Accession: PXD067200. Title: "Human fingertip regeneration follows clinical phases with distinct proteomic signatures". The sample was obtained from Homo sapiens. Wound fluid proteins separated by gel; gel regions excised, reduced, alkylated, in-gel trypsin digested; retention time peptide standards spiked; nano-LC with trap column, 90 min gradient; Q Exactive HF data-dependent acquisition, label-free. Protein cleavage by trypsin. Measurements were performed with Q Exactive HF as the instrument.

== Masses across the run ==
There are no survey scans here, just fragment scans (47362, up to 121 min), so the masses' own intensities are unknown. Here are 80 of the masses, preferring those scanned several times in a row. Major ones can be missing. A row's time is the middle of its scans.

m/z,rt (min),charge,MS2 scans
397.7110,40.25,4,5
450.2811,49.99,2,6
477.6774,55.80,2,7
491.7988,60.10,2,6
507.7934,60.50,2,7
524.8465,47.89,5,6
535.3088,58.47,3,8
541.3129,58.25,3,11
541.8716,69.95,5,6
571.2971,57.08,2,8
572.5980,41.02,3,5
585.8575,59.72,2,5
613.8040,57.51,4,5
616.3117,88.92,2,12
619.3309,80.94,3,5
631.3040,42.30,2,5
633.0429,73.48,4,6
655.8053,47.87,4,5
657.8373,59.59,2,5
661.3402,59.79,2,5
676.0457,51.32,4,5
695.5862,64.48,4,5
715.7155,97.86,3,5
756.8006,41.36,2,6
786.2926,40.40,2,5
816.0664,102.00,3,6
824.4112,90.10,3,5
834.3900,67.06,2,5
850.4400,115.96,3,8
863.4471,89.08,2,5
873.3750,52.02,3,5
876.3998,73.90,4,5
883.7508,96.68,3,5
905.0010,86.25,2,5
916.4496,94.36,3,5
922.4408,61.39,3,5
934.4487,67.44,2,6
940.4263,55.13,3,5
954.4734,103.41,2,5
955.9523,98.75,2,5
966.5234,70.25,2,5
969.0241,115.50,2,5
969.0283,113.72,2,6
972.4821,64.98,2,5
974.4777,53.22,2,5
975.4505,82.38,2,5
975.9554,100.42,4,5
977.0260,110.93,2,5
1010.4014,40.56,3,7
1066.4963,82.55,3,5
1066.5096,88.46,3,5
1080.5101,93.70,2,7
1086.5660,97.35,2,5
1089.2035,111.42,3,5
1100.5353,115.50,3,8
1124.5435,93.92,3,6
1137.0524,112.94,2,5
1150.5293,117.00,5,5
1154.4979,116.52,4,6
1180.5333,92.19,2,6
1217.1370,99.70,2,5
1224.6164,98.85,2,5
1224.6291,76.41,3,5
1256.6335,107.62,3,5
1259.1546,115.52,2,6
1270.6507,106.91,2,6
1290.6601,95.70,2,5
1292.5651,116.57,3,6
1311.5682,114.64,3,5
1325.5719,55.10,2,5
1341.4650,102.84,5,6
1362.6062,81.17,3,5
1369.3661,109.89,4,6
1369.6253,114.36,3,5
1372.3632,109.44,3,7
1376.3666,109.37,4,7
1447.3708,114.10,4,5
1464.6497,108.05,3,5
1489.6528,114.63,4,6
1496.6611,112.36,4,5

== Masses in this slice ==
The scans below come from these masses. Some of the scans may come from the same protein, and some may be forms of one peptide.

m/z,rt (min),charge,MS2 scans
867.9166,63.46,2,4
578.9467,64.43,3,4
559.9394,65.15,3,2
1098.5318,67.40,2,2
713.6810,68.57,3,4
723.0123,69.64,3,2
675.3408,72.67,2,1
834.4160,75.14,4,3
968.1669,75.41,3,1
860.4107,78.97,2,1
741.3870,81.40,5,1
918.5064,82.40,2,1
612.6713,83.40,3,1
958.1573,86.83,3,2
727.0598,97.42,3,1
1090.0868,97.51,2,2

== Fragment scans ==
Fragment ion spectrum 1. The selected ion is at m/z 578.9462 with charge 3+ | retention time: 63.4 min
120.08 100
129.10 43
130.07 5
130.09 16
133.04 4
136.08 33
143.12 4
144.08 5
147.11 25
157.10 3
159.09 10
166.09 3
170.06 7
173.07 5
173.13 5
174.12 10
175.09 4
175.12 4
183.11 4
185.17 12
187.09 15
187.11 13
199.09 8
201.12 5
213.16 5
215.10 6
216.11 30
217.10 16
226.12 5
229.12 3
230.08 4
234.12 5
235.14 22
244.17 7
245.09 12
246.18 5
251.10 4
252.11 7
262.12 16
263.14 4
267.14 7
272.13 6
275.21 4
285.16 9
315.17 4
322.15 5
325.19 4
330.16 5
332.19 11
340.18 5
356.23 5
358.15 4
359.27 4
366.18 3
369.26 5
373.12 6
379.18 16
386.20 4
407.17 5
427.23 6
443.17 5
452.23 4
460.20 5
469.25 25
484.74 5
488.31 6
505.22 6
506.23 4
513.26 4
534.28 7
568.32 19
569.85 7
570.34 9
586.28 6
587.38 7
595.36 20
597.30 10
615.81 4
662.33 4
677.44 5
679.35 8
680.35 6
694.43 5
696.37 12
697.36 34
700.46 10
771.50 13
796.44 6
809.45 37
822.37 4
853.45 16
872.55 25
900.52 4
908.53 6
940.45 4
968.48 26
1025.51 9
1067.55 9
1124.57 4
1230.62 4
Assignments: no assignments
Best match: unassigned

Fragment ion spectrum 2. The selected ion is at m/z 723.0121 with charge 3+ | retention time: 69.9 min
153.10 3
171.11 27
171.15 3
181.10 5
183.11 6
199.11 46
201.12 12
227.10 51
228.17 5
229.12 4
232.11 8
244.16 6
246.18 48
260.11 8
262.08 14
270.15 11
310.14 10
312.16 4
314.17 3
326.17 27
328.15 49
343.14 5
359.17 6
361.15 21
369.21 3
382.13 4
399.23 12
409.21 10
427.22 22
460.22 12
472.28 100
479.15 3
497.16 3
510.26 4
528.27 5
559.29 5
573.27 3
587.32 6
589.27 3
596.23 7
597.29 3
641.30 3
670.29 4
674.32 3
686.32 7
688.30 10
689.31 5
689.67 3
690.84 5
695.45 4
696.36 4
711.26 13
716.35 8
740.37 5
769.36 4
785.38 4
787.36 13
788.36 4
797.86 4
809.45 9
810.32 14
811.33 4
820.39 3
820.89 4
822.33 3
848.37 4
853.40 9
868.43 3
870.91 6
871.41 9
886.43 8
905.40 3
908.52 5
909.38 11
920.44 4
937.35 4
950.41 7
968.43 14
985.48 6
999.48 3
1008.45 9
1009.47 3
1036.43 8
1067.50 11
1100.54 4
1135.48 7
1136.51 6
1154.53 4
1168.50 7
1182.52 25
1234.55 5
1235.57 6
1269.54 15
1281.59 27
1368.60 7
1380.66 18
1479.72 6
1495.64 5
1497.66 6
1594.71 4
Assignments: 246.18 -> y(2)+ +VK, 472.28 -> y(4)+ +PE, 716.35 -> y(6)+ +ED, 853.40 -> y(7)+ +H, 968.43 -> y(8)+ +S[Formyl], 1067.50 -> y(9)+ +V, 1182.52 -> y(10)+ +D, 1281.59 -> y(11)+ +V, 641.30 -> y(11)++, 1380.66 -> y(12)+ +V, 690.84 -> y(12)++, 1479.72 -> y(13)+ +V, 740.37 -> y(13)++, 820.39 -> y(14)++ +C[Carbamidomethyl], 870.91 -> y(15)++ +T, 920.44 -> y(16)++ +V, 199.11 -> b(2)+ +TP, 328.15 -> b(3)+ +E, 427.22 -> b(4)+ +V, 528.27 -> b(5)+ +T, 688.30 -> b(6)+ +C[Carbamidomethyl], 787.36 -> b(7)+ +V, 886.43 -> b(8)+ +V, 1100.54 -> b(10)+ +VD, 848.37 -> b(15)++, 228.17 -> y(2)-H2O+, 950.41 -> y(8)-H2O+, 181.10 -> b(2)-H2O+, 310.14 -> b(3)-H2O+, 409.21 -> b(4)-H2O+, 510.26 -> b(5)-H2O+, 670.29 -> b(6)-H2O+, 769.36 -> b(7)-H2O+, 868.43 -> b(8)-H2O+, 171.11 -> a(2)+, 399.23 -> a(4)+, 183.11 -> internal VT-H2O, 201.12 -> internal VT, 227.10 -> internal PE, 229.12 -> internal EV, 232.11 -> internal C[Carbamidomethyl]V-CO, 260.11 -> internal C[Carbamidomethyl]V, 262.08 -> internal TC[Carbamidomethyl], 314.17 -> internal VVD, 326.17 -> internal PEV, 343.14 -> internal VTC[Carbamidomethyl]-H2O, 359.17 -> internal C[Carbamidomethyl]VV, 361.15 -> internal VTC[Carbamidomethyl], 382.13 -> internal S[Formyl]HE, 460.22 -> internal VTC[Carbamidomethyl]V, 497.16 -> internal S[Formyl]HED, 686.32 -> internal PEVTC[Carbamidomethyl]V, 820.89 -> y(14)++ 13C, 871.41 -> y(15)++ 13C
Best match: TPEVTC[Carbamidomethyl]VVVDVS[Formyl]HEDPEVK
How sure: good
Protein: Immunoglobulin gamma-1 heavy chain (P0DOX5) (or a close relative)

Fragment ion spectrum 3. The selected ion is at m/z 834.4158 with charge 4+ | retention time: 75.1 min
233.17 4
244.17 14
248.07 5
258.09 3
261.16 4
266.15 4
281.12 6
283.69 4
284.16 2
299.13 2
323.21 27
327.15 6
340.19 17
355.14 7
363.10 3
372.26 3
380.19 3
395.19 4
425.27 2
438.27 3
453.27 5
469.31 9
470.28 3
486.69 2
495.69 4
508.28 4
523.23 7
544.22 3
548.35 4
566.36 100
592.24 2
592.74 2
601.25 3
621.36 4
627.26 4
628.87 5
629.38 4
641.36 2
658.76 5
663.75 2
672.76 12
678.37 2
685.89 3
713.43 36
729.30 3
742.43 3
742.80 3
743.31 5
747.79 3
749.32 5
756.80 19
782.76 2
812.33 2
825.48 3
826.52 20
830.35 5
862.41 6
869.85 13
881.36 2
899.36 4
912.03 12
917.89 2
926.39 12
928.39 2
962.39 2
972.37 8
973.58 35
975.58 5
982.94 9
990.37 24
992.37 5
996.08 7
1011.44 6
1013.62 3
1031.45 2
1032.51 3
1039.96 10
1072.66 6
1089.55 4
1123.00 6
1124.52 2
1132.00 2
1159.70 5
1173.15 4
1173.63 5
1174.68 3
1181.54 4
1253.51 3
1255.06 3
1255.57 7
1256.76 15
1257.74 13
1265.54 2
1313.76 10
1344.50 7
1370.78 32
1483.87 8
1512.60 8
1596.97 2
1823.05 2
Assignments: 244.17 -> y(2)+ +PK, 372.26 -> y(3)+ +K, 469.31 -> y(4)+ +P, 566.36 -> y(5)+ +P, 283.69 -> y(5)++, 713.43 -> y(6)+ +F, 826.52 -> y(7)+ +L, 973.58 -> y(8)+ +F, 1072.66 -> y(9)+ +V, 628.87 -> y(11)++ +PS, 1313.76 -> y(12)+ +G, 1370.78 -> y(13)+ +G, 685.89 -> y(13)++, 1483.87 -> y(14)+ +L, 742.43 -> y(14)++, 1823.05 -> y(17)+ +PEL, 912.03 -> y(17)++, 996.08 -> y(19)++ +PA, 1173.15 -> y(22)++ +PPC[Carbamidomethyl], 248.07 -> b(2)+ +SC[Carbamidomethyl], 363.10 -> b(3)+ +D, 592.24 -> b(5)+ +KT, 729.30 -> b(6)+ +H, 830.35 -> b(7)+ +T, 990.37 -> b(8)+ +C[Carbamidomethyl], 495.69 -> b(8)++, 544.22 -> b(9)++ +P, 592.74 -> b(10)++ +P, 1344.50 -> b(11)+ +C[Carbamidomethyl], 672.76 -> b(11)++, 1512.60 -> b(13)+ +PA, 756.80 -> b(13)++, 869.85 -> b(15)++ +PE, 926.39 -> b(16)++ +L, 982.94 -> b(17)++ +L, 1011.44 -> b(18)++ +G, 1039.96 -> b(19)++ +G, 1132.00 -> b(21)++ +PS, 1181.54 -> b(22)++ +V, 1255.06 -> b(23)++ +F, 812.33 -> b(7)-H2O+, 972.37 -> b(8)-H2O+, 486.69 -> b(8)-H2O++, 663.75 -> b(11)-H2O++, 747.79 -> b(13)-H2O++, 917.89 -> b(16)-NH3++, 1031.45 -> b(19)-NH3++, 1123.00 -> b(21)-H2O++, 233.17 -> internal FL-CO, 258.09 -> internal C[Carbamidomethyl]P, 261.16 -> internal FL, 266.15 -> internal PAP, 284.16 -> internal PSV, 299.13 -> internal GGPS, 323.21 -> internal PPK, 340.19 -> internal PEL, 355.14 -> internal C[Carbamidomethyl]PP, 395.19 -> internal PAPE, 453.27 -> internal PELL, 470.28 -> internal FPPK, 508.28 -> internal PAPEL, 523.23 -> internal PPC[Carbamidomethyl]PA, 621.36 -> internal PAPELL, 1255.57 -> b(23)++ 13C
Best match: SC[Carbamidomethyl]DKTHTC[Carbamidomethyl]PPC[Carbamidomethyl]PAPELLGGPSVFLFPPKPK
How sure: firm
Protein: Immunoglobulin gamma-1 heavy chain (P0DOX5) (or a close relative)

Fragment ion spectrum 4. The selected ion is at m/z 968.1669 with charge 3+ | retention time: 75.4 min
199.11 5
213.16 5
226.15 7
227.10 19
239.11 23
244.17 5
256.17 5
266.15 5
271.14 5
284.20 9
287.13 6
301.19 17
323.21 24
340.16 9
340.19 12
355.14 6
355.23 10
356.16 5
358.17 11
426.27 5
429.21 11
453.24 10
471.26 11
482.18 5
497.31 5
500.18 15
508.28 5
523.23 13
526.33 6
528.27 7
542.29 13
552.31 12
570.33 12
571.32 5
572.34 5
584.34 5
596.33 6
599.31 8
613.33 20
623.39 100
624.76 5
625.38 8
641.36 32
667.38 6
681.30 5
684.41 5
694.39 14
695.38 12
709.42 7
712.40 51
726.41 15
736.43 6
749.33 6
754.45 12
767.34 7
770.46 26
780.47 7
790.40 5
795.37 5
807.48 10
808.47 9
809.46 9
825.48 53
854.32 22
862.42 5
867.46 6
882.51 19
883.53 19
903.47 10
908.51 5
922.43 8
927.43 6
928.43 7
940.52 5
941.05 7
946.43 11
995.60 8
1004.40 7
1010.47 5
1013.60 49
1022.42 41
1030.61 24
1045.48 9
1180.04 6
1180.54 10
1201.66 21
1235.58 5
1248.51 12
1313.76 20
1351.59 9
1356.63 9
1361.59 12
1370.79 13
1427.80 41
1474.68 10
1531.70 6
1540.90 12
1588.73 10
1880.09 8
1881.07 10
Assignments: 244.17 -> y(2)+ +PK, 239.11 -> b(2)+ +TH, 340.16 -> b(3)+ +T, 854.32 -> b(7)+, 1022.42 -> b(9)+ +PA, 1248.51 -> b(11)+ +PE, 624.76 -> b(11)++, 1361.59 -> b(12)+ +L, 681.30 -> b(12)++, 1474.68 -> b(13)+ +L, 1531.70 -> b(14)+ +G, 1588.73 -> b(15)+ +G, 226.15 -> y(2)-H2O+, 482.18 -> b(4)-H2O+, 1004.40 -> b(9)-H2O+, 927.43 -> b(18)-H2O++
Best match: THTC[Carbamidomethyl]PPC[Carbamidomethyl]PAPELLGGPSVFLFPPK[Carboxymethyl]PK
How sure: speculative
Protein: Immunoglobulin gamma-1 heavy chain (P0DOX5) (or a close relative), if the peptide is right

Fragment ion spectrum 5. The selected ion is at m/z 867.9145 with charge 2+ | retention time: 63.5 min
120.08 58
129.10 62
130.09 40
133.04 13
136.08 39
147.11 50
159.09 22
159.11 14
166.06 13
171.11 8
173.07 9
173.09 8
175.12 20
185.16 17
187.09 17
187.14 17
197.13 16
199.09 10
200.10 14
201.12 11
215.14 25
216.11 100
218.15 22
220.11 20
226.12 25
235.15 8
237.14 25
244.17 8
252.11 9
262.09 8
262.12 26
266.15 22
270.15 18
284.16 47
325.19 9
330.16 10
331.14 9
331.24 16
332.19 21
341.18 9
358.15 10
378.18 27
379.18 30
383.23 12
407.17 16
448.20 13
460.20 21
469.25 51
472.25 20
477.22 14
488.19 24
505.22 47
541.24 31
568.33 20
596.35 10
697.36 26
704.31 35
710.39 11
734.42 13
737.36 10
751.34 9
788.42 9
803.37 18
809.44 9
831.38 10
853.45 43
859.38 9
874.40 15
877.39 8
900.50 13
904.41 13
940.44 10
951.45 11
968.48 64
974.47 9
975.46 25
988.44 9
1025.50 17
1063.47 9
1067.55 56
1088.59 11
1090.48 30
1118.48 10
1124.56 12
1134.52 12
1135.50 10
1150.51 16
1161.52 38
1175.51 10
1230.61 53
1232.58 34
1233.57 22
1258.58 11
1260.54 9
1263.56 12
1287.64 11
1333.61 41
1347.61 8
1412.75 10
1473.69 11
Assignments: no assignments
Best match: unidentified

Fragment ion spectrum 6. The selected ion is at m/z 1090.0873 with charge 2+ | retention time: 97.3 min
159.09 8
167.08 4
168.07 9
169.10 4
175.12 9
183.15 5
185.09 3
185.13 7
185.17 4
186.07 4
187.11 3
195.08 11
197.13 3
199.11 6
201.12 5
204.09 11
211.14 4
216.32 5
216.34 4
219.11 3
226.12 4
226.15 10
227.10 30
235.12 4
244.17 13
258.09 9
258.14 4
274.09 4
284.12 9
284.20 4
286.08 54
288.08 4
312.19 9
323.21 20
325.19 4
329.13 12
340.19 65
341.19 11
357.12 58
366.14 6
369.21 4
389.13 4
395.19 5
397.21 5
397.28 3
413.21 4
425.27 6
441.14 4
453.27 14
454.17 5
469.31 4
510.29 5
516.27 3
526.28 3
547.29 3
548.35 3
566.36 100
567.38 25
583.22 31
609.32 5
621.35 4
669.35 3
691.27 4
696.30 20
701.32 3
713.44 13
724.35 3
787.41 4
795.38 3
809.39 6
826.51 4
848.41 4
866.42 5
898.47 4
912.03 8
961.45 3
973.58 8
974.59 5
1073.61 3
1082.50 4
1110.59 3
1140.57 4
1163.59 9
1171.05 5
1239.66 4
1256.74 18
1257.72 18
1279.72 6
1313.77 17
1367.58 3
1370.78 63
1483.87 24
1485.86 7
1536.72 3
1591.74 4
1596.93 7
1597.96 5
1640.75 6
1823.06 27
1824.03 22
Compared with scan 3, the neutral mass is about 1155.47 Da lighter. Shared peaks include that scan's y(6)+, y(7)+, y(8)+, y(12)+, y(13)+, y(14)+, y(17)+ and y(17)++. Shifted by that mass: scan 3's b(13)+ to 357.12 (b(3)+ here).
Assignments: 244.17 -> y(2)+ +PK, 469.31 -> y(4)+ +PK, 566.36 -> y(5)+ +P, 713.44 -> y(6)+ +F, 826.51 -> y(7)+ +L, 973.58 -> y(8)+ +F, 1256.74 -> y(11)+ +PSV, 1313.77 -> y(12)+ +G, 1370.78 -> y(13)+ +G, 1483.87 -> y(14)+ +L, 1596.93 -> y(15)+ +L, 1823.06 -> y(17)+ +PE, 912.03 -> y(17)++, 286.08 -> b(2)+ +[Formyl]-C[Carbamidomethyl]P, 357.12 -> b(3)+ +A, 454.17 -> b(4)+ +P, 583.22 -> b(5)+ +E, 696.30 -> b(6)+ +L, 809.39 -> b(7)+ +L, 866.42 -> b(8)+ +G, 226.15 -> y(2)-H2O+, 848.41 -> b(8)-H2O+, 258.09 -> a(2)+, 329.13 -> a(3)+, 167.08 -> internal PS-H2O, 169.10 -> internal PA, 185.09 -> internal PS, 187.11 -> internal SV, 199.11 -> internal PE-CO, 227.10 -> internal PE, 284.20 -> internal LLG, 323.21 -> internal PPK, 325.19 -> internal LGGP, 340.19 -> internal PEL, 395.19 -> internal PAPE, 453.27 -> internal PELL, 510.29 -> internal PELLG
Best match: [Formyl]-C[Carbamidomethyl]PAPELLGGPSVFLFPPKPK
How sure: good
Protein: Immunoglobulin gamma-1 heavy chain (P0DOX5) (or a close relative)

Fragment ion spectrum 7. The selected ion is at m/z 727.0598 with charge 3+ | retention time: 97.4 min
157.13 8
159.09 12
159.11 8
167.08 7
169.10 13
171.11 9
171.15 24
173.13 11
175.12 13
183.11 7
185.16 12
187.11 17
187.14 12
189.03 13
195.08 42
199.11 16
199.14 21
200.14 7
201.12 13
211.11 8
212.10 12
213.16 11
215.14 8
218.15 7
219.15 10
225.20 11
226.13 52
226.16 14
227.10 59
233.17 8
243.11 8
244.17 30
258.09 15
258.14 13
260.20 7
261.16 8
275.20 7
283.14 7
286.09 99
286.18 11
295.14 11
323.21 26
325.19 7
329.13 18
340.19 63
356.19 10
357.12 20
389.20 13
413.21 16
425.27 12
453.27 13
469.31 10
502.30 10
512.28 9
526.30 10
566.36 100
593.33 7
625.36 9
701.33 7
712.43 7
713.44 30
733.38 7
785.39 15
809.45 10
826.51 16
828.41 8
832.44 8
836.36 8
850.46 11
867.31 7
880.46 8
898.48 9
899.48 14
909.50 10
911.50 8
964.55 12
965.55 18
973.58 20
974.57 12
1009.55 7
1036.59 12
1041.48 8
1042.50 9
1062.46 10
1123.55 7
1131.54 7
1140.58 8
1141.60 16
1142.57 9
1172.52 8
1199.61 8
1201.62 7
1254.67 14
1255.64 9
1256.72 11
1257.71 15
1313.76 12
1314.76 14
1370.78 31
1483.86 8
Same neutral mass as scan 6, at another charge and at about the same time. The peaks in common include scan 6's y(4)+, y(5)+, y(6)+, y(8)+, y(11)+, y(12)+, y(13)+ and y(14)+.
Assignments: 244.17 -> y(2)+ +PK, 469.31 -> y(4)+ +PK, 566.36 -> y(5)+ +P, 713.44 -> y(6)+ +F, 973.58 -> y(8)+ +FL, 1256.72 -> y(11)+ +PSV, 1313.76 -> y(12)+ +G, 1370.78 -> y(13)+ +G, 1483.86 -> y(14)+ +L, 189.03 -> b(1)+ +[Formyl]-C[Carbamidomethyl], 286.09 -> b(2)+ +P, 357.12 -> b(3)+ +A, 258.09 -> a(2)+, 329.13 -> a(3)+, 212.10 -> internal GGP, 323.21 -> internal PPK, 325.19 -> internal LGGP, 340.19 -> internal PEL, 453.27 -> internal PELL, 1257.71 -> y(11)+ 13C, 1314.76 -> y(12)+ 13C
Best match: [Formyl]-C[Carbamidomethyl]PAPELLGGPSVFLFPPKPK
How sure: good
Protein: Immunoglobulin gamma-1 heavy chain (P0DOX5) (or a close relative)

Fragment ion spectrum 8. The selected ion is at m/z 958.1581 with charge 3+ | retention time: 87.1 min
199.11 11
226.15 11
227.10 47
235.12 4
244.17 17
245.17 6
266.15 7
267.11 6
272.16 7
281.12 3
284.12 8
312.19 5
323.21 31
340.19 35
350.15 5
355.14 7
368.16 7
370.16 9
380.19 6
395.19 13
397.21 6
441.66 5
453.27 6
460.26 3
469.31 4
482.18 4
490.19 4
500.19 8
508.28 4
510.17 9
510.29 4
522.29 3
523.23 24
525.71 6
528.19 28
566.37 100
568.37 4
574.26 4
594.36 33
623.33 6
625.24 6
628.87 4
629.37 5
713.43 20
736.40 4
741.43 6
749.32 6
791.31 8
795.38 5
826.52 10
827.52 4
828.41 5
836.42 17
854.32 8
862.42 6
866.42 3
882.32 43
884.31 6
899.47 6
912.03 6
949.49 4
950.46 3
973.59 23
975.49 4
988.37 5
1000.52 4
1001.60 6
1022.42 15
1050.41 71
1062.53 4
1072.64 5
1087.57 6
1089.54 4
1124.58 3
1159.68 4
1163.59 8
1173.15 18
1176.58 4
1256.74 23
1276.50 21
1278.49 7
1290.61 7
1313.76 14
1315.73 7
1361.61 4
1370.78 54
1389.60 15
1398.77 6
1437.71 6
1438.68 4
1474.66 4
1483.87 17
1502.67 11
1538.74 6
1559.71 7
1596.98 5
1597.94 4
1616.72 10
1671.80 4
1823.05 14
Compared with scan 6, the neutral mass is about 693.29 Da heavier. Recurring here: that scan's y(7)+, y(8)+, y(11)+, y(12)+, y(13)+, y(14)+, y(17)+ and y(17)++. Moved by the same mass: that scan's b(3)+ to 1050.41 (b(9)+ here), b(5)+ to 1276.50 (b(11)+ here), b(6)+ to 1389.60 (b(12)+ here), b(7)+ to 1502.67 (b(13)+ here), b(8)+ to 1559.71 (b(14)+ here).
Assignments: 244.17 -> y(2)+ +PK, 469.31 -> y(4)+ +PK, 566.37 -> y(5)+ +P, 713.43 -> y(6)+ +F, 826.52 -> y(7)+ +L, 973.59 -> y(8)+ +F, 1072.64 -> y(9)+ +V, 1159.68 -> y(10)+ +S, 1256.74 -> y(11)+ +P, 628.87 -> y(11)++, 1313.76 -> y(12)+ +G, 1370.78 -> y(13)+ +G, 1483.87 -> y(14)+ +L, 1823.05 -> y(17)+ +PEL, 912.03 -> y(17)++, 1173.15 -> y(22)++, 267.11 -> b(2)+ +T[Formyl]H, 368.16 -> b(3)+ +T, 528.19 -> b(4)+ +C[Carbamidomethyl], 625.24 -> b(5)+ +P, 882.32 -> b(7)+ +PC[Carbamidomethyl], 441.66 -> b(7)++, 490.19 -> b(8)++ +P, 1050.41 -> b(9)+ +A, 525.71 -> b(9)++, 1276.50 -> b(11)+ +PE, 1389.60 -> b(12)+ +L, 1502.67 -> b(13)+ +L, 1559.71 -> b(14)+ +G, 1616.72 -> b(15)+ +G, 226.15 -> y(2)-H2O+, 350.15 -> b(3)-H2O+, 510.17 -> b(4)-H2O+, 500.19 -> a(4)+, 854.32 -> a(7)+, 1022.42 -> a(9)+, 199.11 -> internal PE-CO, 227.10 -> internal PE, 266.15 -> internal PAP, 323.21 -> internal PPK, 340.19 -> internal PEL, 355.14 -> internal C[Carbamidomethyl]PP, 395.19 -> internal PAPE, 453.27 -> internal PELL, 508.28 -> internal PAPEL, 510.29 -> internal PELLG, 523.23 -> internal PPC[Carbamidomethyl]PA, 629.37 -> y(11)++ 13C
Best match: T[Formyl]HTC[Carbamidomethyl]PPC[Carbamidomethyl]PAPELLGGPSVFLFPPKPK
How sure: tentative
Close rivals: [Formyl]-THTC[Carbamidomethyl]PPC[Carbamidomethyl]PAPELLGGPSVFLFPPKPK, speculative
Positional isomers that this scan does not fully resolve.
Protein: Immunoglobulin gamma-1 heavy chain (P0DOX5) (or a close relative)

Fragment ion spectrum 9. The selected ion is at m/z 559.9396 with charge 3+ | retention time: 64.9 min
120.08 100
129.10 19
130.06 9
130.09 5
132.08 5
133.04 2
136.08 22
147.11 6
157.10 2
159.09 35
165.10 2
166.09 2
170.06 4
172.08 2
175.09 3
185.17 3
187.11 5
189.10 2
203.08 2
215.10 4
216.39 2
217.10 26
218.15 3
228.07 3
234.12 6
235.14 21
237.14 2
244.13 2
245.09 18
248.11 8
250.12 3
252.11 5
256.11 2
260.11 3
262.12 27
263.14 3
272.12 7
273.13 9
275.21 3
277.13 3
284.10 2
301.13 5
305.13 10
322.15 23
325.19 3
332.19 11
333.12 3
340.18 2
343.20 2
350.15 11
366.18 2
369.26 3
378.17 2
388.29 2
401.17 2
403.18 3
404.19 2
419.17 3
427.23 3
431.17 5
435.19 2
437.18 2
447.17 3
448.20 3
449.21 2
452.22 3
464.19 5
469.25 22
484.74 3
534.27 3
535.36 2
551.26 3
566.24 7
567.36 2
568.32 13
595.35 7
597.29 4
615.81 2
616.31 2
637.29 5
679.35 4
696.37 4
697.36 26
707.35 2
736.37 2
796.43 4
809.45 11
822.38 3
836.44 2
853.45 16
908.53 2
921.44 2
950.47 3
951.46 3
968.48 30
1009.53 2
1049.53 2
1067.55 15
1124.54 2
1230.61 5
Assignments: 147.11 -> y(1)+ +K, 218.15 -> y(2)+ +A, 332.19 -> y(3)+ +N, 469.25 -> y(4)+ +H, 568.32 -> y(5)+ +V, 697.36 -> y(6)+ +E, 796.43 -> y(7)+ +V, 853.45 -> y(8)+ +G, 427.23 -> y(8)++, 968.48 -> y(9)+ +D, 484.74 -> y(9)++, 1067.55 -> y(10)+ +V, 534.27 -> y(10)++, 1230.61 -> y(11)+ +Y, 615.81 -> y(11)++, 262.12 -> b(2)+ +FN, 448.20 -> b(3)+ +W, 129.10 -> y(1)-H2O+, 130.09 -> y(1)-NH3+, 452.22 -> y(4)-NH3+, 679.35 -> y(6)-H2O+, 340.18 -> y(6)-H2O++, 950.47 -> y(9)-H2O+, 1049.53 -> y(10)-H2O+, 245.09 -> b(2)-NH3+, 431.17 -> b(3)-NH3+, 234.12 -> a(2)+, 157.10 -> internal GV, 187.11 -> internal VD-CO, 215.10 -> internal VD, 237.14 -> internal VH, 252.11 -> internal HN, 272.12 -> internal VDG, 273.13 -> internal NW-CO, 301.13 -> internal NW, 322.15 -> internal WY-CO, 350.15 -> internal WY, 366.18 -> internal EVH, 378.17 -> internal YVD, 401.17 -> internal DGVE, 435.19 -> internal YVDG, 464.19 -> internal NWY, 120.08 -> Imm-F, 136.08 -> Imm-Y, 159.09 -> Imm-W, 616.31 -> y(11)++ 13C, 951.46 -> y(9)-H2O+ 13C
Best match: FNWYVDGVEVHNAK
How sure: firm
Protein: Immunoglobulin gamma-1 heavy chain (P0DOX5) (or a close relative)
Probably co-isolated: LVRPEVDVM[Oxidation]C[Carbamidomethyl]TAFHDNEETFLKK/5 at m/z 559.68, with 275.21 -> y(2)+, 369.26 -> b(3)+, 388.29 -> y(3)+, 535.36 -> y(4)+, 595.35 -> b(5)+, 809.45 -> b(7)+

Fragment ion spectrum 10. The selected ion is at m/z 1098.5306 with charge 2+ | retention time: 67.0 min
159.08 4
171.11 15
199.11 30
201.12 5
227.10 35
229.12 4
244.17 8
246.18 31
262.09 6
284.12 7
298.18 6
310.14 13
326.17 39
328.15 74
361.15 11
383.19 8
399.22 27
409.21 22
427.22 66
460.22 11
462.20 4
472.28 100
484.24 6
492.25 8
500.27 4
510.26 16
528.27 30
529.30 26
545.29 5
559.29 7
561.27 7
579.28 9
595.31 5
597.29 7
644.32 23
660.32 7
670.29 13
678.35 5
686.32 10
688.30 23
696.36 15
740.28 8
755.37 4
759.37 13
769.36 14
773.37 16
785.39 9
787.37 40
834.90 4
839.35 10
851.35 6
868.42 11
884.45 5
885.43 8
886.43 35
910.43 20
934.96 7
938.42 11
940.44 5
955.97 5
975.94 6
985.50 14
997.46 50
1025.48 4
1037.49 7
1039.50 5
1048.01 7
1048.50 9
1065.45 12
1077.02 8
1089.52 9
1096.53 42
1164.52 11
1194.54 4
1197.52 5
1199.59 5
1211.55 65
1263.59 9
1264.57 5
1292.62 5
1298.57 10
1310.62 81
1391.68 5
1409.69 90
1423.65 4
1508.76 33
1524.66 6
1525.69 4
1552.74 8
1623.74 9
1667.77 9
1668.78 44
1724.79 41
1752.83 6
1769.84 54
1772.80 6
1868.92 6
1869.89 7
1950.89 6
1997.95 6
Relative to scan 2, the neutral mass is about 29.03 Da heavier. Recurring here: that scan's b(3)+, b(4)+, b(5)+, b(6)+, b(7)+, b(8)+, y(2)+ and y(4)+. Shifted by that mass: that scan's y(8)+ to 997.46, y(9)+ to 1096.53, y(10)+ to 1211.55, y(11)+ to 1310.62, y(12)+ to 1409.69.
Assignments: 246.18 -> y(2)+ +VK, 472.28 -> y(4)+ +PE, 644.32 -> y(5)+ +D[Carbamidomethyl], 773.37 -> y(6)+ +E, 910.43 -> y(7)+ +H, 997.46 -> y(8)+ +S, 1096.53 -> y(9)+ +V, 1211.55 -> y(10)+ +D, 1310.62 -> y(11)+ +V, 1409.69 -> y(12)+ +V, 1508.76 -> y(13)+ +V, 1668.78 -> y(14)+ +C[Carbamidomethyl], 834.90 -> y(14)++, 1769.84 -> y(15)+ +T, 885.43 -> y(15)++, 1868.92 -> y(16)+ +V, 934.96 -> y(16)++, 1997.95 -> y(17)+ +E, 1048.01 -> y(18)++ +P, 199.11 -> b(2)+ +TP, 328.15 -> b(3)+ +E, 427.22 -> b(4)+ +V, 528.27 -> b(5)+ +T, 688.30 -> b(6)+ +C[Carbamidomethyl], 787.37 -> b(7)+ +V, 886.43 -> b(8)+ +V, 985.50 -> b(9)+ +V, 1199.59 -> b(11)+ +DV, 1552.74 -> b(14)+ +SHE, 1724.79 -> b(15)+ +D[Carbamidomethyl], 1950.89 -> b(17)+ +PE, 975.94 -> b(17)++, 1025.48 -> b(18)++ +V, 755.37 -> y(6)-H2O+, 1194.54 -> y(10)-NH3+, 1292.62 -> y(11)-H2O+, 1391.68 -> y(12)-H2O+, 1752.83 -> y(15)-NH3+, 1039.50 -> y(18)-NH3++, 310.14 -> b(3)-H2O+, 409.21 -> b(4)-H2O+, 510.26 -> b(5)-H2O+, 670.29 -> b(6)-H2O+, 769.36 -> b(7)-H2O+, 868.42 -> b(8)-H2O+, 171.11 -> a(2)+, 399.22 -> a(4)+, 500.27 -> a(5)+, 759.37 -> a(7)+, 1089.52 -> prec-H2O++, 201.12 -> internal VT, 227.10 -> internal PE, 229.12 -> internal EV, 262.09 -> internal TC[Carbamidomethyl], 326.17 -> internal PEV, 361.15 -> internal VTC[Carbamidomethyl], 460.22 -> internal VTC[Carbamidomethyl]V, 686.32 -> internal PEVTC[Carbamidomethyl]V
Best match: TPEVTC[Carbamidomethyl]VVVDVSHED[Carbamidomethyl]PEVK
How sure: fair
Protein: Immunoglobulin gamma-1 heavy chain (P0DOX5) (or a close relative), if the peptide is right

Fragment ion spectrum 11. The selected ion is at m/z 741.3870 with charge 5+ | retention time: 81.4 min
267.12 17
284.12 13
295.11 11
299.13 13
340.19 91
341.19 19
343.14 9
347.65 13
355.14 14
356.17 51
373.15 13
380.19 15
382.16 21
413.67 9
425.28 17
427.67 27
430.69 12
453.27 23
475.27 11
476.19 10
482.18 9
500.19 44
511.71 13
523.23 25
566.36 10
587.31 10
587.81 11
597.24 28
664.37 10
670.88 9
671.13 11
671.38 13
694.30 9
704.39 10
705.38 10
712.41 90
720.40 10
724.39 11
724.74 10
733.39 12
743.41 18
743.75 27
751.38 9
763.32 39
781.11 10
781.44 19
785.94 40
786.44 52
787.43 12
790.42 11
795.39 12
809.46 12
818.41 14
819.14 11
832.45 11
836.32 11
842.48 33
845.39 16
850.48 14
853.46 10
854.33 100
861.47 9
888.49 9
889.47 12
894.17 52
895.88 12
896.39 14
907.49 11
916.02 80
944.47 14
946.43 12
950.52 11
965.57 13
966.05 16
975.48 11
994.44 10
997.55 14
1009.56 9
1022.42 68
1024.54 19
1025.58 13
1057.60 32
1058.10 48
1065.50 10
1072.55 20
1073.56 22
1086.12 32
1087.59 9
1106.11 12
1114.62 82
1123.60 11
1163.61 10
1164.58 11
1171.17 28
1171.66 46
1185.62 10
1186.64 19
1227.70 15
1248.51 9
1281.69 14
Assignments: 720.40 -> y(6)+, 664.37 -> y(11)++, 786.44 -> y(13)++ +FP, 966.05 -> y(16)++ +VFL, 1009.56 -> y(17)++ +S, 1058.10 -> y(18)++ +P, 724.74 -> y(19)+++ +G, 743.75 -> y(20)+++ +G, 1171.66 -> y(21)++ +L, 781.44 -> y(21)+++, 819.14 -> y(22)+++ +L, 950.52 -> y(26)+++, 500.19 -> b(4)+, 597.24 -> b(5)+ +P, 299.13 -> b(5)++, 694.30 -> b(6)+ +P, 347.65 -> b(6)++, 854.33 -> b(7)+ +C[Carbamidomethyl], 427.67 -> b(7)++, 476.19 -> b(8)++ +P, 1022.42 -> b(9)+ +A, 511.71 -> b(9)++, 1248.51 -> b(11)+ +PE, 818.41 -> y(7)-NH3+, 704.39 -> y(12)-NH3++, 1106.11 -> y(20)-H2O++, 482.18 -> b(4)-H2O+, 836.32 -> b(7)-H2O+, 340.19 -> internal PEL, 355.14 -> internal C[Carbamidomethyl]PP, 453.27 -> internal PELL, 523.23 -> internal PPC[Carbamidomethyl]PA
Best match: THTC[Carbamidomethyl]PPC[Carbamidomethyl]PAPELLGGPSVFLFPPK[Acetyl]PKDTLMISR
How sure: tentative
Close rivals: THTC[Carbamidomethyl]PPC[Carbamidomethyl]PAPELLGGPSVFLFPPKPK[Acetyl]DTLMISR, speculative
Positional isomers that this scan does not fully resolve.
Protein: Immunoglobulin gamma-1 heavy chain (P0DOX5) (or a close relative), if the peptide is right

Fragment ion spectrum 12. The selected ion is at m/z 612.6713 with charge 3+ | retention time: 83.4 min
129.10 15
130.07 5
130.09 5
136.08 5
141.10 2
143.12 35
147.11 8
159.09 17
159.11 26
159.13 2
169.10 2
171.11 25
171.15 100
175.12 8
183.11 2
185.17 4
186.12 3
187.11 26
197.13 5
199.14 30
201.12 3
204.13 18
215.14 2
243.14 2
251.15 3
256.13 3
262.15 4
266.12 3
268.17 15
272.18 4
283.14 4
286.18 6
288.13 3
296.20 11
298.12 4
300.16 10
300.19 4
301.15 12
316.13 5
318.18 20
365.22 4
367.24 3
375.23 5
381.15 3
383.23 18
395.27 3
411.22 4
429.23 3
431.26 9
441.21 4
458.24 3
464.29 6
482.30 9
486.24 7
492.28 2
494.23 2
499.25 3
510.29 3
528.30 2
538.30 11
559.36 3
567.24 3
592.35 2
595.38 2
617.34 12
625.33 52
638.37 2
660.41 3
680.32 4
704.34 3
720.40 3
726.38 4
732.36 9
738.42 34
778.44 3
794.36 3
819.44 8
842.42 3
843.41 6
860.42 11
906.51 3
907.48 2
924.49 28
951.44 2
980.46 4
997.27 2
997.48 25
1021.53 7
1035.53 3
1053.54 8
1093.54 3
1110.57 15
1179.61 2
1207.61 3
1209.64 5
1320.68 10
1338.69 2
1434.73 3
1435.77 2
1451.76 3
Assignments: 147.11 -> y(1)+ +K, 204.13 -> y(2)+ +G, 318.18 -> y(3)+ +N, 431.26 -> y(4)+ +L, 617.34 -> y(5)+ +W, 732.36 -> y(6)+ +D, 860.42 -> y(7)+ +Q, 997.48 -> y(8)+ +H, 499.25 -> y(8)++, 1110.57 -> y(9)+ +L, 1209.64 -> y(10)+ +V, 1338.69 -> y(11)+ +T[Formyl], 1451.76 -> y(12)+ +L, 726.38 -> y(12)++, 819.44 -> y(14)++ +SV, 199.14 -> b(2)+ +VV, 286.18 -> b(3)+ +S, 129.10 -> y(1)-H2O+, 130.09 -> y(1)-NH3+, 186.12 -> y(2)-H2O+, 187.11 -> y(2)-NH3+, 301.15 -> y(3)-NH3+, 842.42 -> y(7)-H2O+, 843.41 -> y(7)-NH3+, 980.46 -> y(8)-NH3+, 1093.54 -> y(9)-NH3+, 1320.68 -> y(11)-H2O+, 1434.73 -> y(12)-NH3+, 268.17 -> b(3)-H2O+, 367.24 -> b(4)-H2O+, 171.15 -> a(2)+, 215.14 -> internal LT[Formyl]-CO, 243.14 -> internal LT[Formyl], 251.15 -> internal LH, 266.12 -> internal HQ, 300.19 -> internal SVL, 381.15 -> internal HQD, 429.23 -> internal SVLT[Formyl], 494.23 -> internal LHQD, 159.09 -> Imm-W
Best match: VVSVLT[Formyl]VLHQDWLNGK
How sure: good
Protein: Immunoglobulin gamma-1 heavy chain (P0DOX5) (or a close relative)

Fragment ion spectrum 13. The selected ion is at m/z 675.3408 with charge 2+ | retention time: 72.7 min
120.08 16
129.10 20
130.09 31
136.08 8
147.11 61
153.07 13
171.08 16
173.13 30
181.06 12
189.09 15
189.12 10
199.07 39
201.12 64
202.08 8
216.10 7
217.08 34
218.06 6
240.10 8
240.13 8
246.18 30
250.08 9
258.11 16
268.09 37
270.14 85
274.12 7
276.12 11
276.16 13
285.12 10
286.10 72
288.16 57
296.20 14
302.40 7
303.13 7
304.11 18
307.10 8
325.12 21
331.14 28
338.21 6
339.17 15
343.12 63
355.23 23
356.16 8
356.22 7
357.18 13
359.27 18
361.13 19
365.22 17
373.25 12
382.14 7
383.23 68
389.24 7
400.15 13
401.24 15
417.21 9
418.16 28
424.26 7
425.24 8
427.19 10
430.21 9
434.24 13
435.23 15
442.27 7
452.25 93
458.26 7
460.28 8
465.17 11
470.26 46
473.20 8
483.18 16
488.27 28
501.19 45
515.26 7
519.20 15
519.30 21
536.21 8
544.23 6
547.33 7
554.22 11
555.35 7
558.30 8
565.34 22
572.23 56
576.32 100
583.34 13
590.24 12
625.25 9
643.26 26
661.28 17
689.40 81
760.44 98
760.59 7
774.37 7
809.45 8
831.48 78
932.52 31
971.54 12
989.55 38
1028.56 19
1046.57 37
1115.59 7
Assignments: 147.11 -> y(1)+ +K, 246.18 -> y(2)+ +V, 359.27 -> y(3)+ +L, 519.30 -> y(4)+ +C[Carbamidomethyl], 576.32 -> y(5)+ +G, 689.40 -> y(6)+ +L, 760.44 -> y(7)+ +A, 831.48 -> y(8)+ +A, 932.52 -> y(9)+ +T, 989.55 -> y(10)+ +G, 1046.57 -> y(11)+ +G, 217.08 -> b(2)+ +[Formyl]-ST, 304.11 -> b(3)+ +S, 361.13 -> b(4)+ +G, 418.16 -> b(5)+ +G, 519.20 -> b(6)+ +T, 590.24 -> b(7)+ +A, 661.28 -> b(8)+ +A, 774.37 -> b(9)+ +L, 129.10 -> y(1)-H2O+, 130.09 -> y(1)-NH3+, 971.54 -> y(10)-H2O+, 1028.56 -> y(11)-H2O+, 1115.59 -> y(12)-H2O+, 558.30 -> y(12)-H2O++, 199.07 -> b(2)-H2O+, 286.10 -> b(3)-H2O+, 343.12 -> b(4)-H2O+, 400.15 -> b(5)-H2O+, 501.19 -> b(6)-H2O+, 572.23 -> b(7)-H2O+, 189.09 -> a(2)+, 276.12 -> a(3)+, 202.08 -> internal SGG, 216.10 -> internal GGT, 218.06 -> internal GC[Carbamidomethyl], 274.12 -> internal C[Carbamidomethyl]L, 303.13 -> internal TSGG, 331.14 -> internal LGC[Carbamidomethyl], 430.21 -> internal GC[Carbamidomethyl]LV
Best match: [Formyl]-STSGGTAALGC[Carbamidomethyl]LVK
How sure: tentative
Close rivals: S[Formyl]TSGGTAALGC[Carbamidomethyl]LVK, speculative; ST[Formyl]SGGTAALGC[Carbamidomethyl]LVK, speculative
Positional isomers that this scan does not fully resolve.
Protein: Immunoglobulin gamma-1 heavy chain (P0DOX5) (or a close relative)

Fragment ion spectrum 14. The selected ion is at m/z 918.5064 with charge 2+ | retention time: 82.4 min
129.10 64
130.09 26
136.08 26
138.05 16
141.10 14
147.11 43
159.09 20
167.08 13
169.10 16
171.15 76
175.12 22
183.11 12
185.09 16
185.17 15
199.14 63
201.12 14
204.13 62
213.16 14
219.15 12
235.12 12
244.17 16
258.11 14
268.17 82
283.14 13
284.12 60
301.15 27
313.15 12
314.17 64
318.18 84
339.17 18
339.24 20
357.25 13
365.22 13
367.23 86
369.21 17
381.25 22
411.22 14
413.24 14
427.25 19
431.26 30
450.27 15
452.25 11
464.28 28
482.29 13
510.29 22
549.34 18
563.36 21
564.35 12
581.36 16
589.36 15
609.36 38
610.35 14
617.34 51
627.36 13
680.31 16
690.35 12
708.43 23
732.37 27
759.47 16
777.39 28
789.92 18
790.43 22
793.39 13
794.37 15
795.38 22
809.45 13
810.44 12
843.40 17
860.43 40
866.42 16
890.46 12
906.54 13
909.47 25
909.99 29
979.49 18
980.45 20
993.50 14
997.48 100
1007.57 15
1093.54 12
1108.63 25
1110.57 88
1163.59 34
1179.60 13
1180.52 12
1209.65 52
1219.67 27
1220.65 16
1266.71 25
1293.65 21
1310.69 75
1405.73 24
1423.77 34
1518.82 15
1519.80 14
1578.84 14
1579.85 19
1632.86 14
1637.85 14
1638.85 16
The same neutral mass as scan 12, in a different charge state. A modification may sit on another residue here, which would move the fragments between the two sites. Recurring here: scan 12's y(3)+, y(4)+, y(5)+, y(6)+, y(7)+, y(8)+, y(9)+ and y(10)+.
Assignments: 147.11 -> y(1)+ +K, 204.13 -> y(2)+ +G, 318.18 -> y(3)+ +N, 431.26 -> y(4)+ +L, 617.34 -> y(5)+ +W, 732.37 -> y(6)+ +D, 860.43 -> y(7)+ +Q, 997.48 -> y(8)+ +H, 1110.57 -> y(9)+ +L, 1209.65 -> y(10)+ +V, 1310.69 -> y(11)+ +T, 1423.77 -> y(12)+ +L, 1637.85 -> y(14)+ +S[Formyl]V, 199.14 -> b(2)+ +VV, 314.17 -> b(3)+ +S[Formyl], 413.24 -> b(4)+ +V, 1219.67 -> b(11)+, 1518.82 -> b(13)+ +WL, 1632.86 -> b(14)+ +N, 129.10 -> y(1)-H2O+, 130.09 -> y(1)-NH3+, 301.15 -> y(3)-NH3+, 843.40 -> y(7)-NH3+, 980.45 -> y(8)-NH3+, 1093.54 -> y(9)-NH3+, 1293.65 -> y(11)-NH3+, 810.44 -> y(14)-H2O++, 609.36 -> b(6)-H2O+, 708.43 -> b(7)-H2O+, 171.15 -> a(2)+, 909.99 -> prec-NH3++, 183.11 -> internal TV-H2O, 185.17 -> internal VL-CO, 201.12 -> internal TV, 213.16 -> internal VL, 427.25 -> internal VS[Formyl]VL, 159.09 -> Imm-W, 1638.85 -> y(14)+ 13C
Best match: VVS[Formyl]VLTVLHQDWLNGK
How sure: good
Protein: Immunoglobulin gamma-1 heavy chain (P0DOX5) (or a close relative)

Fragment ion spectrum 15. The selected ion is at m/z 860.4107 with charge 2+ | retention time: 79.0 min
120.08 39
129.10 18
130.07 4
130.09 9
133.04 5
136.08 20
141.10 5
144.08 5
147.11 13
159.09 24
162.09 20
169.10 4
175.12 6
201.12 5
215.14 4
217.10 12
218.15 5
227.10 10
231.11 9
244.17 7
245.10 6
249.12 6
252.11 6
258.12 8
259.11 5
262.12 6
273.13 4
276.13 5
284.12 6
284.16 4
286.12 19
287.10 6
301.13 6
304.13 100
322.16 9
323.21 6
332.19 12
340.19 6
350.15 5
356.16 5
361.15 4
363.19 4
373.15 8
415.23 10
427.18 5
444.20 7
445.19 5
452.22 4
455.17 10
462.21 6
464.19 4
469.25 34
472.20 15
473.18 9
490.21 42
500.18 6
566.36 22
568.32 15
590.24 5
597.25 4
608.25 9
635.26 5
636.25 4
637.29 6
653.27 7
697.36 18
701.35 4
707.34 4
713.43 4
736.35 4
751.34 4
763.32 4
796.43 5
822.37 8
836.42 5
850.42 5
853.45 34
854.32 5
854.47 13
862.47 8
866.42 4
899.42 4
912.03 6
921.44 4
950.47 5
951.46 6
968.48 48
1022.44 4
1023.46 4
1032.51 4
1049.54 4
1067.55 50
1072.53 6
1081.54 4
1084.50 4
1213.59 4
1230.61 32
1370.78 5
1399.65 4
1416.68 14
Relative to scan 9, this peptide measures about 42.01 Da heavier. Shared peaks include that scan's y(4)+, y(5)+, y(6)+, y(7)+, y(8)+, y(9)+, y(10)+ and y(11)+. Moved by the same mass: scan 9's b(2)+ to 304.13, b(3)+ to 490.21.
Assignments: 147.11 -> y(1)+ +K, 218.15 -> y(2)+ +A, 332.19 -> y(3)+ +N, 469.25 -> y(4)+ +H, 568.32 -> y(5)+ +V, 697.36 -> y(6)+ +E, 796.43 -> y(7)+ +V, 853.45 -> y(8)+ +G, 968.48 -> y(9)+ +D, 1067.55 -> y(10)+ +V, 1230.61 -> y(11)+ +Y, 1416.68 -> y(12)+ +W, 304.13 -> b(2)+ +[Acetyl]-FN, 490.21 -> b(3)+ +W, 653.27 -> b(4)+ +Y, 1023.46 -> b(8)+, 129.10 -> y(1)-H2O+, 130.09 -> y(1)-NH3+, 201.12 -> y(2)-NH3+, 452.22 -> y(4)-NH3+, 836.42 -> y(8)-NH3+, 950.47 -> y(9)-H2O+, 951.46 -> y(9)-NH3+, 1049.54 -> y(10)-H2O+, 1213.59 -> y(11)-NH3+, 1399.65 -> y(12)-NH3+, 286.12 -> b(2)-H2O+, 472.20 -> b(3)-H2O+, 473.18 -> b(3)-NH3+, 635.26 -> b(4)-H2O+, 636.25 -> b(4)-NH3+, 162.09 -> a(1)+, 276.13 -> a(2)+, 462.21 -> a(3)+, 252.11 -> internal HN, 273.13 -> internal NW-CO, 301.13 -> internal NW, 322.16 -> internal WY-CO, 350.15 -> internal WY, 464.19 -> internal NWY, 120.08 -> Imm-F, 136.08 -> Imm-Y, 159.09 -> Imm-W
Best match: [Acetyl]-FNWYVDGVEVHNAK
How sure: tentative
Protein: Immunoglobulin gamma-1 heavy chain (P0DOX5) (or a close relative), if the peptide is right

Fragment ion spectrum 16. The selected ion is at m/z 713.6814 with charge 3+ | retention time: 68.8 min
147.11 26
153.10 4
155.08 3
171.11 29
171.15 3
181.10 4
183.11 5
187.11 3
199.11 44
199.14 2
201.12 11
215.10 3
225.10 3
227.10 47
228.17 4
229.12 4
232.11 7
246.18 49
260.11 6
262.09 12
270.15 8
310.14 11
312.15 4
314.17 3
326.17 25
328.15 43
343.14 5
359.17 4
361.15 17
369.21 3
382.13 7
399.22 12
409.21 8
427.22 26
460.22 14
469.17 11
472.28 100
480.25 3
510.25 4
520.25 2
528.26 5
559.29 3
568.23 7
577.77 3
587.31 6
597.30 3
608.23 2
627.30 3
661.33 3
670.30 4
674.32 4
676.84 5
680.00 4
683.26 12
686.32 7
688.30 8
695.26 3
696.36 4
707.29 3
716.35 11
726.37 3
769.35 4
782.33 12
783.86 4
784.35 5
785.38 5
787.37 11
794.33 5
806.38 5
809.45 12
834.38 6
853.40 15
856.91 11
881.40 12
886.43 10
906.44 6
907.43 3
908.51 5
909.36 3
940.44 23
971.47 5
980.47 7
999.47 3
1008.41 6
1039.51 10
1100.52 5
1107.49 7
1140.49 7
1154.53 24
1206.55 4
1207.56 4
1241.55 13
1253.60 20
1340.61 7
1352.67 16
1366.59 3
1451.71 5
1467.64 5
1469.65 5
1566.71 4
Against scan 2, this peptide measures about 27.99 Da lighter. The peaks in common include scan 2's b(6)+, b(7)+, b(8)+, b(10)+, y(2)+, y(4)+, y(6)+ and y(7)+. Shifted by that mass, divided by the ion's charge: scan 2's b(15)++ to 834.38, y(8)+ to 940.44, y(9)+ to 1039.51, y(10)+ to 1154.53, y(11)+ to 1253.60.
Assignments: 147.11 -> y(1)+ +K, 246.18 -> y(2)+ +V, 472.28 -> y(4)+ +PE, 716.35 -> y(6)+ +ED, 853.40 -> y(7)+ +H, 940.44 -> y(8)+ +S, 1039.51 -> y(9)+ +V, 520.25 -> y(9)++, 1154.53 -> y(10)+ +D, 577.77 -> y(10)++, 1253.60 -> y(11)+ +V, 627.30 -> y(11)++, 1352.67 -> y(12)+ +V, 676.84 -> y(12)++, 726.37 -> y(13)++ +V, 806.38 -> y(14)++ +C[Carbamidomethyl], 856.91 -> y(15)++ +T, 906.44 -> y(16)++ +V, 680.00 -> y(18)+++ +PE, 199.11 -> b(2)+ +TP, 328.15 -> b(3)+ +E, 427.22 -> b(4)+ +V, 528.26 -> b(5)+ +T, 688.30 -> b(6)+ +C[Carbamidomethyl], 787.37 -> b(7)+ +V, 886.43 -> b(8)+ +V, 1100.52 -> b(10)+ +VD, 834.38 -> b(15)++, 228.17 -> y(2)-H2O+, 181.10 -> b(2)-H2O+, 310.14 -> b(3)-H2O+, 409.21 -> b(4)-H2O+, 510.25 -> b(5)-H2O+, 769.35 -> b(7)-H2O+, 171.11 -> a(2)+, 399.22 -> a(4)+, 171.15 -> internal VV-CO, 183.11 -> internal VT-H2O, 187.11 -> internal VS, 199.14 -> internal VV, 201.12 -> internal VT, 215.10 -> internal VD, 225.10 -> internal SH, 227.10 -> internal PE, 229.12 -> internal EV, 232.11 -> internal C[Carbamidomethyl]V-CO, 260.11 -> internal C[Carbamidomethyl]V, 262.09 -> internal TC[Carbamidomethyl], 314.17 -> internal VVD, 326.17 -> internal PEV, 343.14 -> internal VTC[Carbamidomethyl]-H2O, 359.17 -> internal C[Carbamidomethyl]VV, 361.15 -> internal VTC[Carbamidomethyl], 382.13 -> internal HED, 460.22 -> internal VTC[Carbamidomethyl]V, 469.17 -> internal SHED, 686.32 -> internal PEVTC[Carbamidomethyl]V
Best match: TPEVTC[Carbamidomethyl]VVVDVSHEDPEVK
How sure: firm
Protein: Immunoglobulin gamma-1 heavy chain (P0DOX5) (or a close relative)

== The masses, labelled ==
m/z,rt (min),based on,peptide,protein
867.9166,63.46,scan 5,no label,-
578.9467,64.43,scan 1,no label,-
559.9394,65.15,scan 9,FNWYVDGVEVHNAK,Immunoglobulin gamma-1 heavy chain (P0DOX5) (or a close relative)
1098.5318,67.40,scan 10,TPEVTC[Carbamidomethyl]VVVDVSHED[Carbamidomethyl]PEVK (uncertain),"Immunoglobulin gamma-1 heavy chain (P0DOX5) (or a close relative), if the peptide is right"
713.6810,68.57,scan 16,TPEVTC[Carbamidomethyl]VVVDVSHEDPEVK,Immunoglobulin gamma-1 heavy chain (P0DOX5) (or a close relative)
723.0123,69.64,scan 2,TPEVTC[Carbamidomethyl]VVVDVS[Formyl]HEDPEVK,Immunoglobulin gamma-1 heavy chain (P0DOX5) (or a close relative)
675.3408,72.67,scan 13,[Formyl]-STSGGTAALGC[Carbamidomethyl]LVK (site uncertain),Immunoglobulin gamma-1 heavy chain (P0DOX5) (or a close relative)
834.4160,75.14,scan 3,SC[Carbamidomethyl]DKTHTC[Carbamidomethyl]PPC[Carbamidomethyl]PAPELLGGPSVFLFPPKPK,Immunoglobulin gamma-1 heavy chain (P0DOX5) (or a close relative)
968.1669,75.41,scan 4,THTC[Carbamidomethyl]PPC[Carbamidomethyl]PAPELLGGPSVFLFPPK[Carboxymethyl]PK (only a guess),"Immunoglobulin gamma-1 heavy chain (P0DOX5) (or a close relative), if the peptide is right"
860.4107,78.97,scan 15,[Acetyl]-FNWYVDGVEVHNAK (uncertain),"Immunoglobulin gamma-1 heavy chain (P0DOX5) (or a close relative), if the peptide is right"
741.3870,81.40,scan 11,THTC[Carbamidomethyl]PPC[Carbamidomethyl]PAPELLGGPSVFLFPPK[Acetyl]PKDTLMISR (only a guess),"Immunoglobulin gamma-1 heavy chain (P0DOX5) (or a close relative), if the peptide is right"
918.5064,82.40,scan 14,VVS[Formyl]VLTVLHQDWLNGK,Immunoglobulin gamma-1 heavy chain (P0DOX5) (or a close relative)
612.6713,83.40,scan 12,VVSVLT[Formyl]VLHQDWLNGK,Immunoglobulin gamma-1 heavy chain (P0DOX5) (or a close relative)
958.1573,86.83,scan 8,T[Formyl]HTC[Carbamidomethyl]PPC[Carbamidomethyl]PAPELLGGPSVFLFPPKPK (site uncertain),Immunoglobulin gamma-1 heavy chain (P0DOX5) (or a close relative)
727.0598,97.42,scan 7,[Formyl]-C[Carbamidomethyl]PAPELLGGPSVFLFPPKPK,Immunoglobulin gamma-1 heavy chain (P0DOX5) (or a close relative)
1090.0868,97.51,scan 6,[Formyl]-C[Carbamidomethyl]PAPELLGGPSVFLFPPKPK,Immunoglobulin gamma-1 heavy chain (P0DOX5) (or a close relative)

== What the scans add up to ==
- Scans 2, 3, 6, 7, 8, 9, 12, 13, 14 and 16: 7 peptides of Immunoglobulin gamma-1 heavy chain (P0DOX5). These scans cover residues 136-149, 221-250, 258-290 and 304-319 of its 449 residues. Each could also come from a close relative. Scans 4, 10, 11 and 15 may belong here too.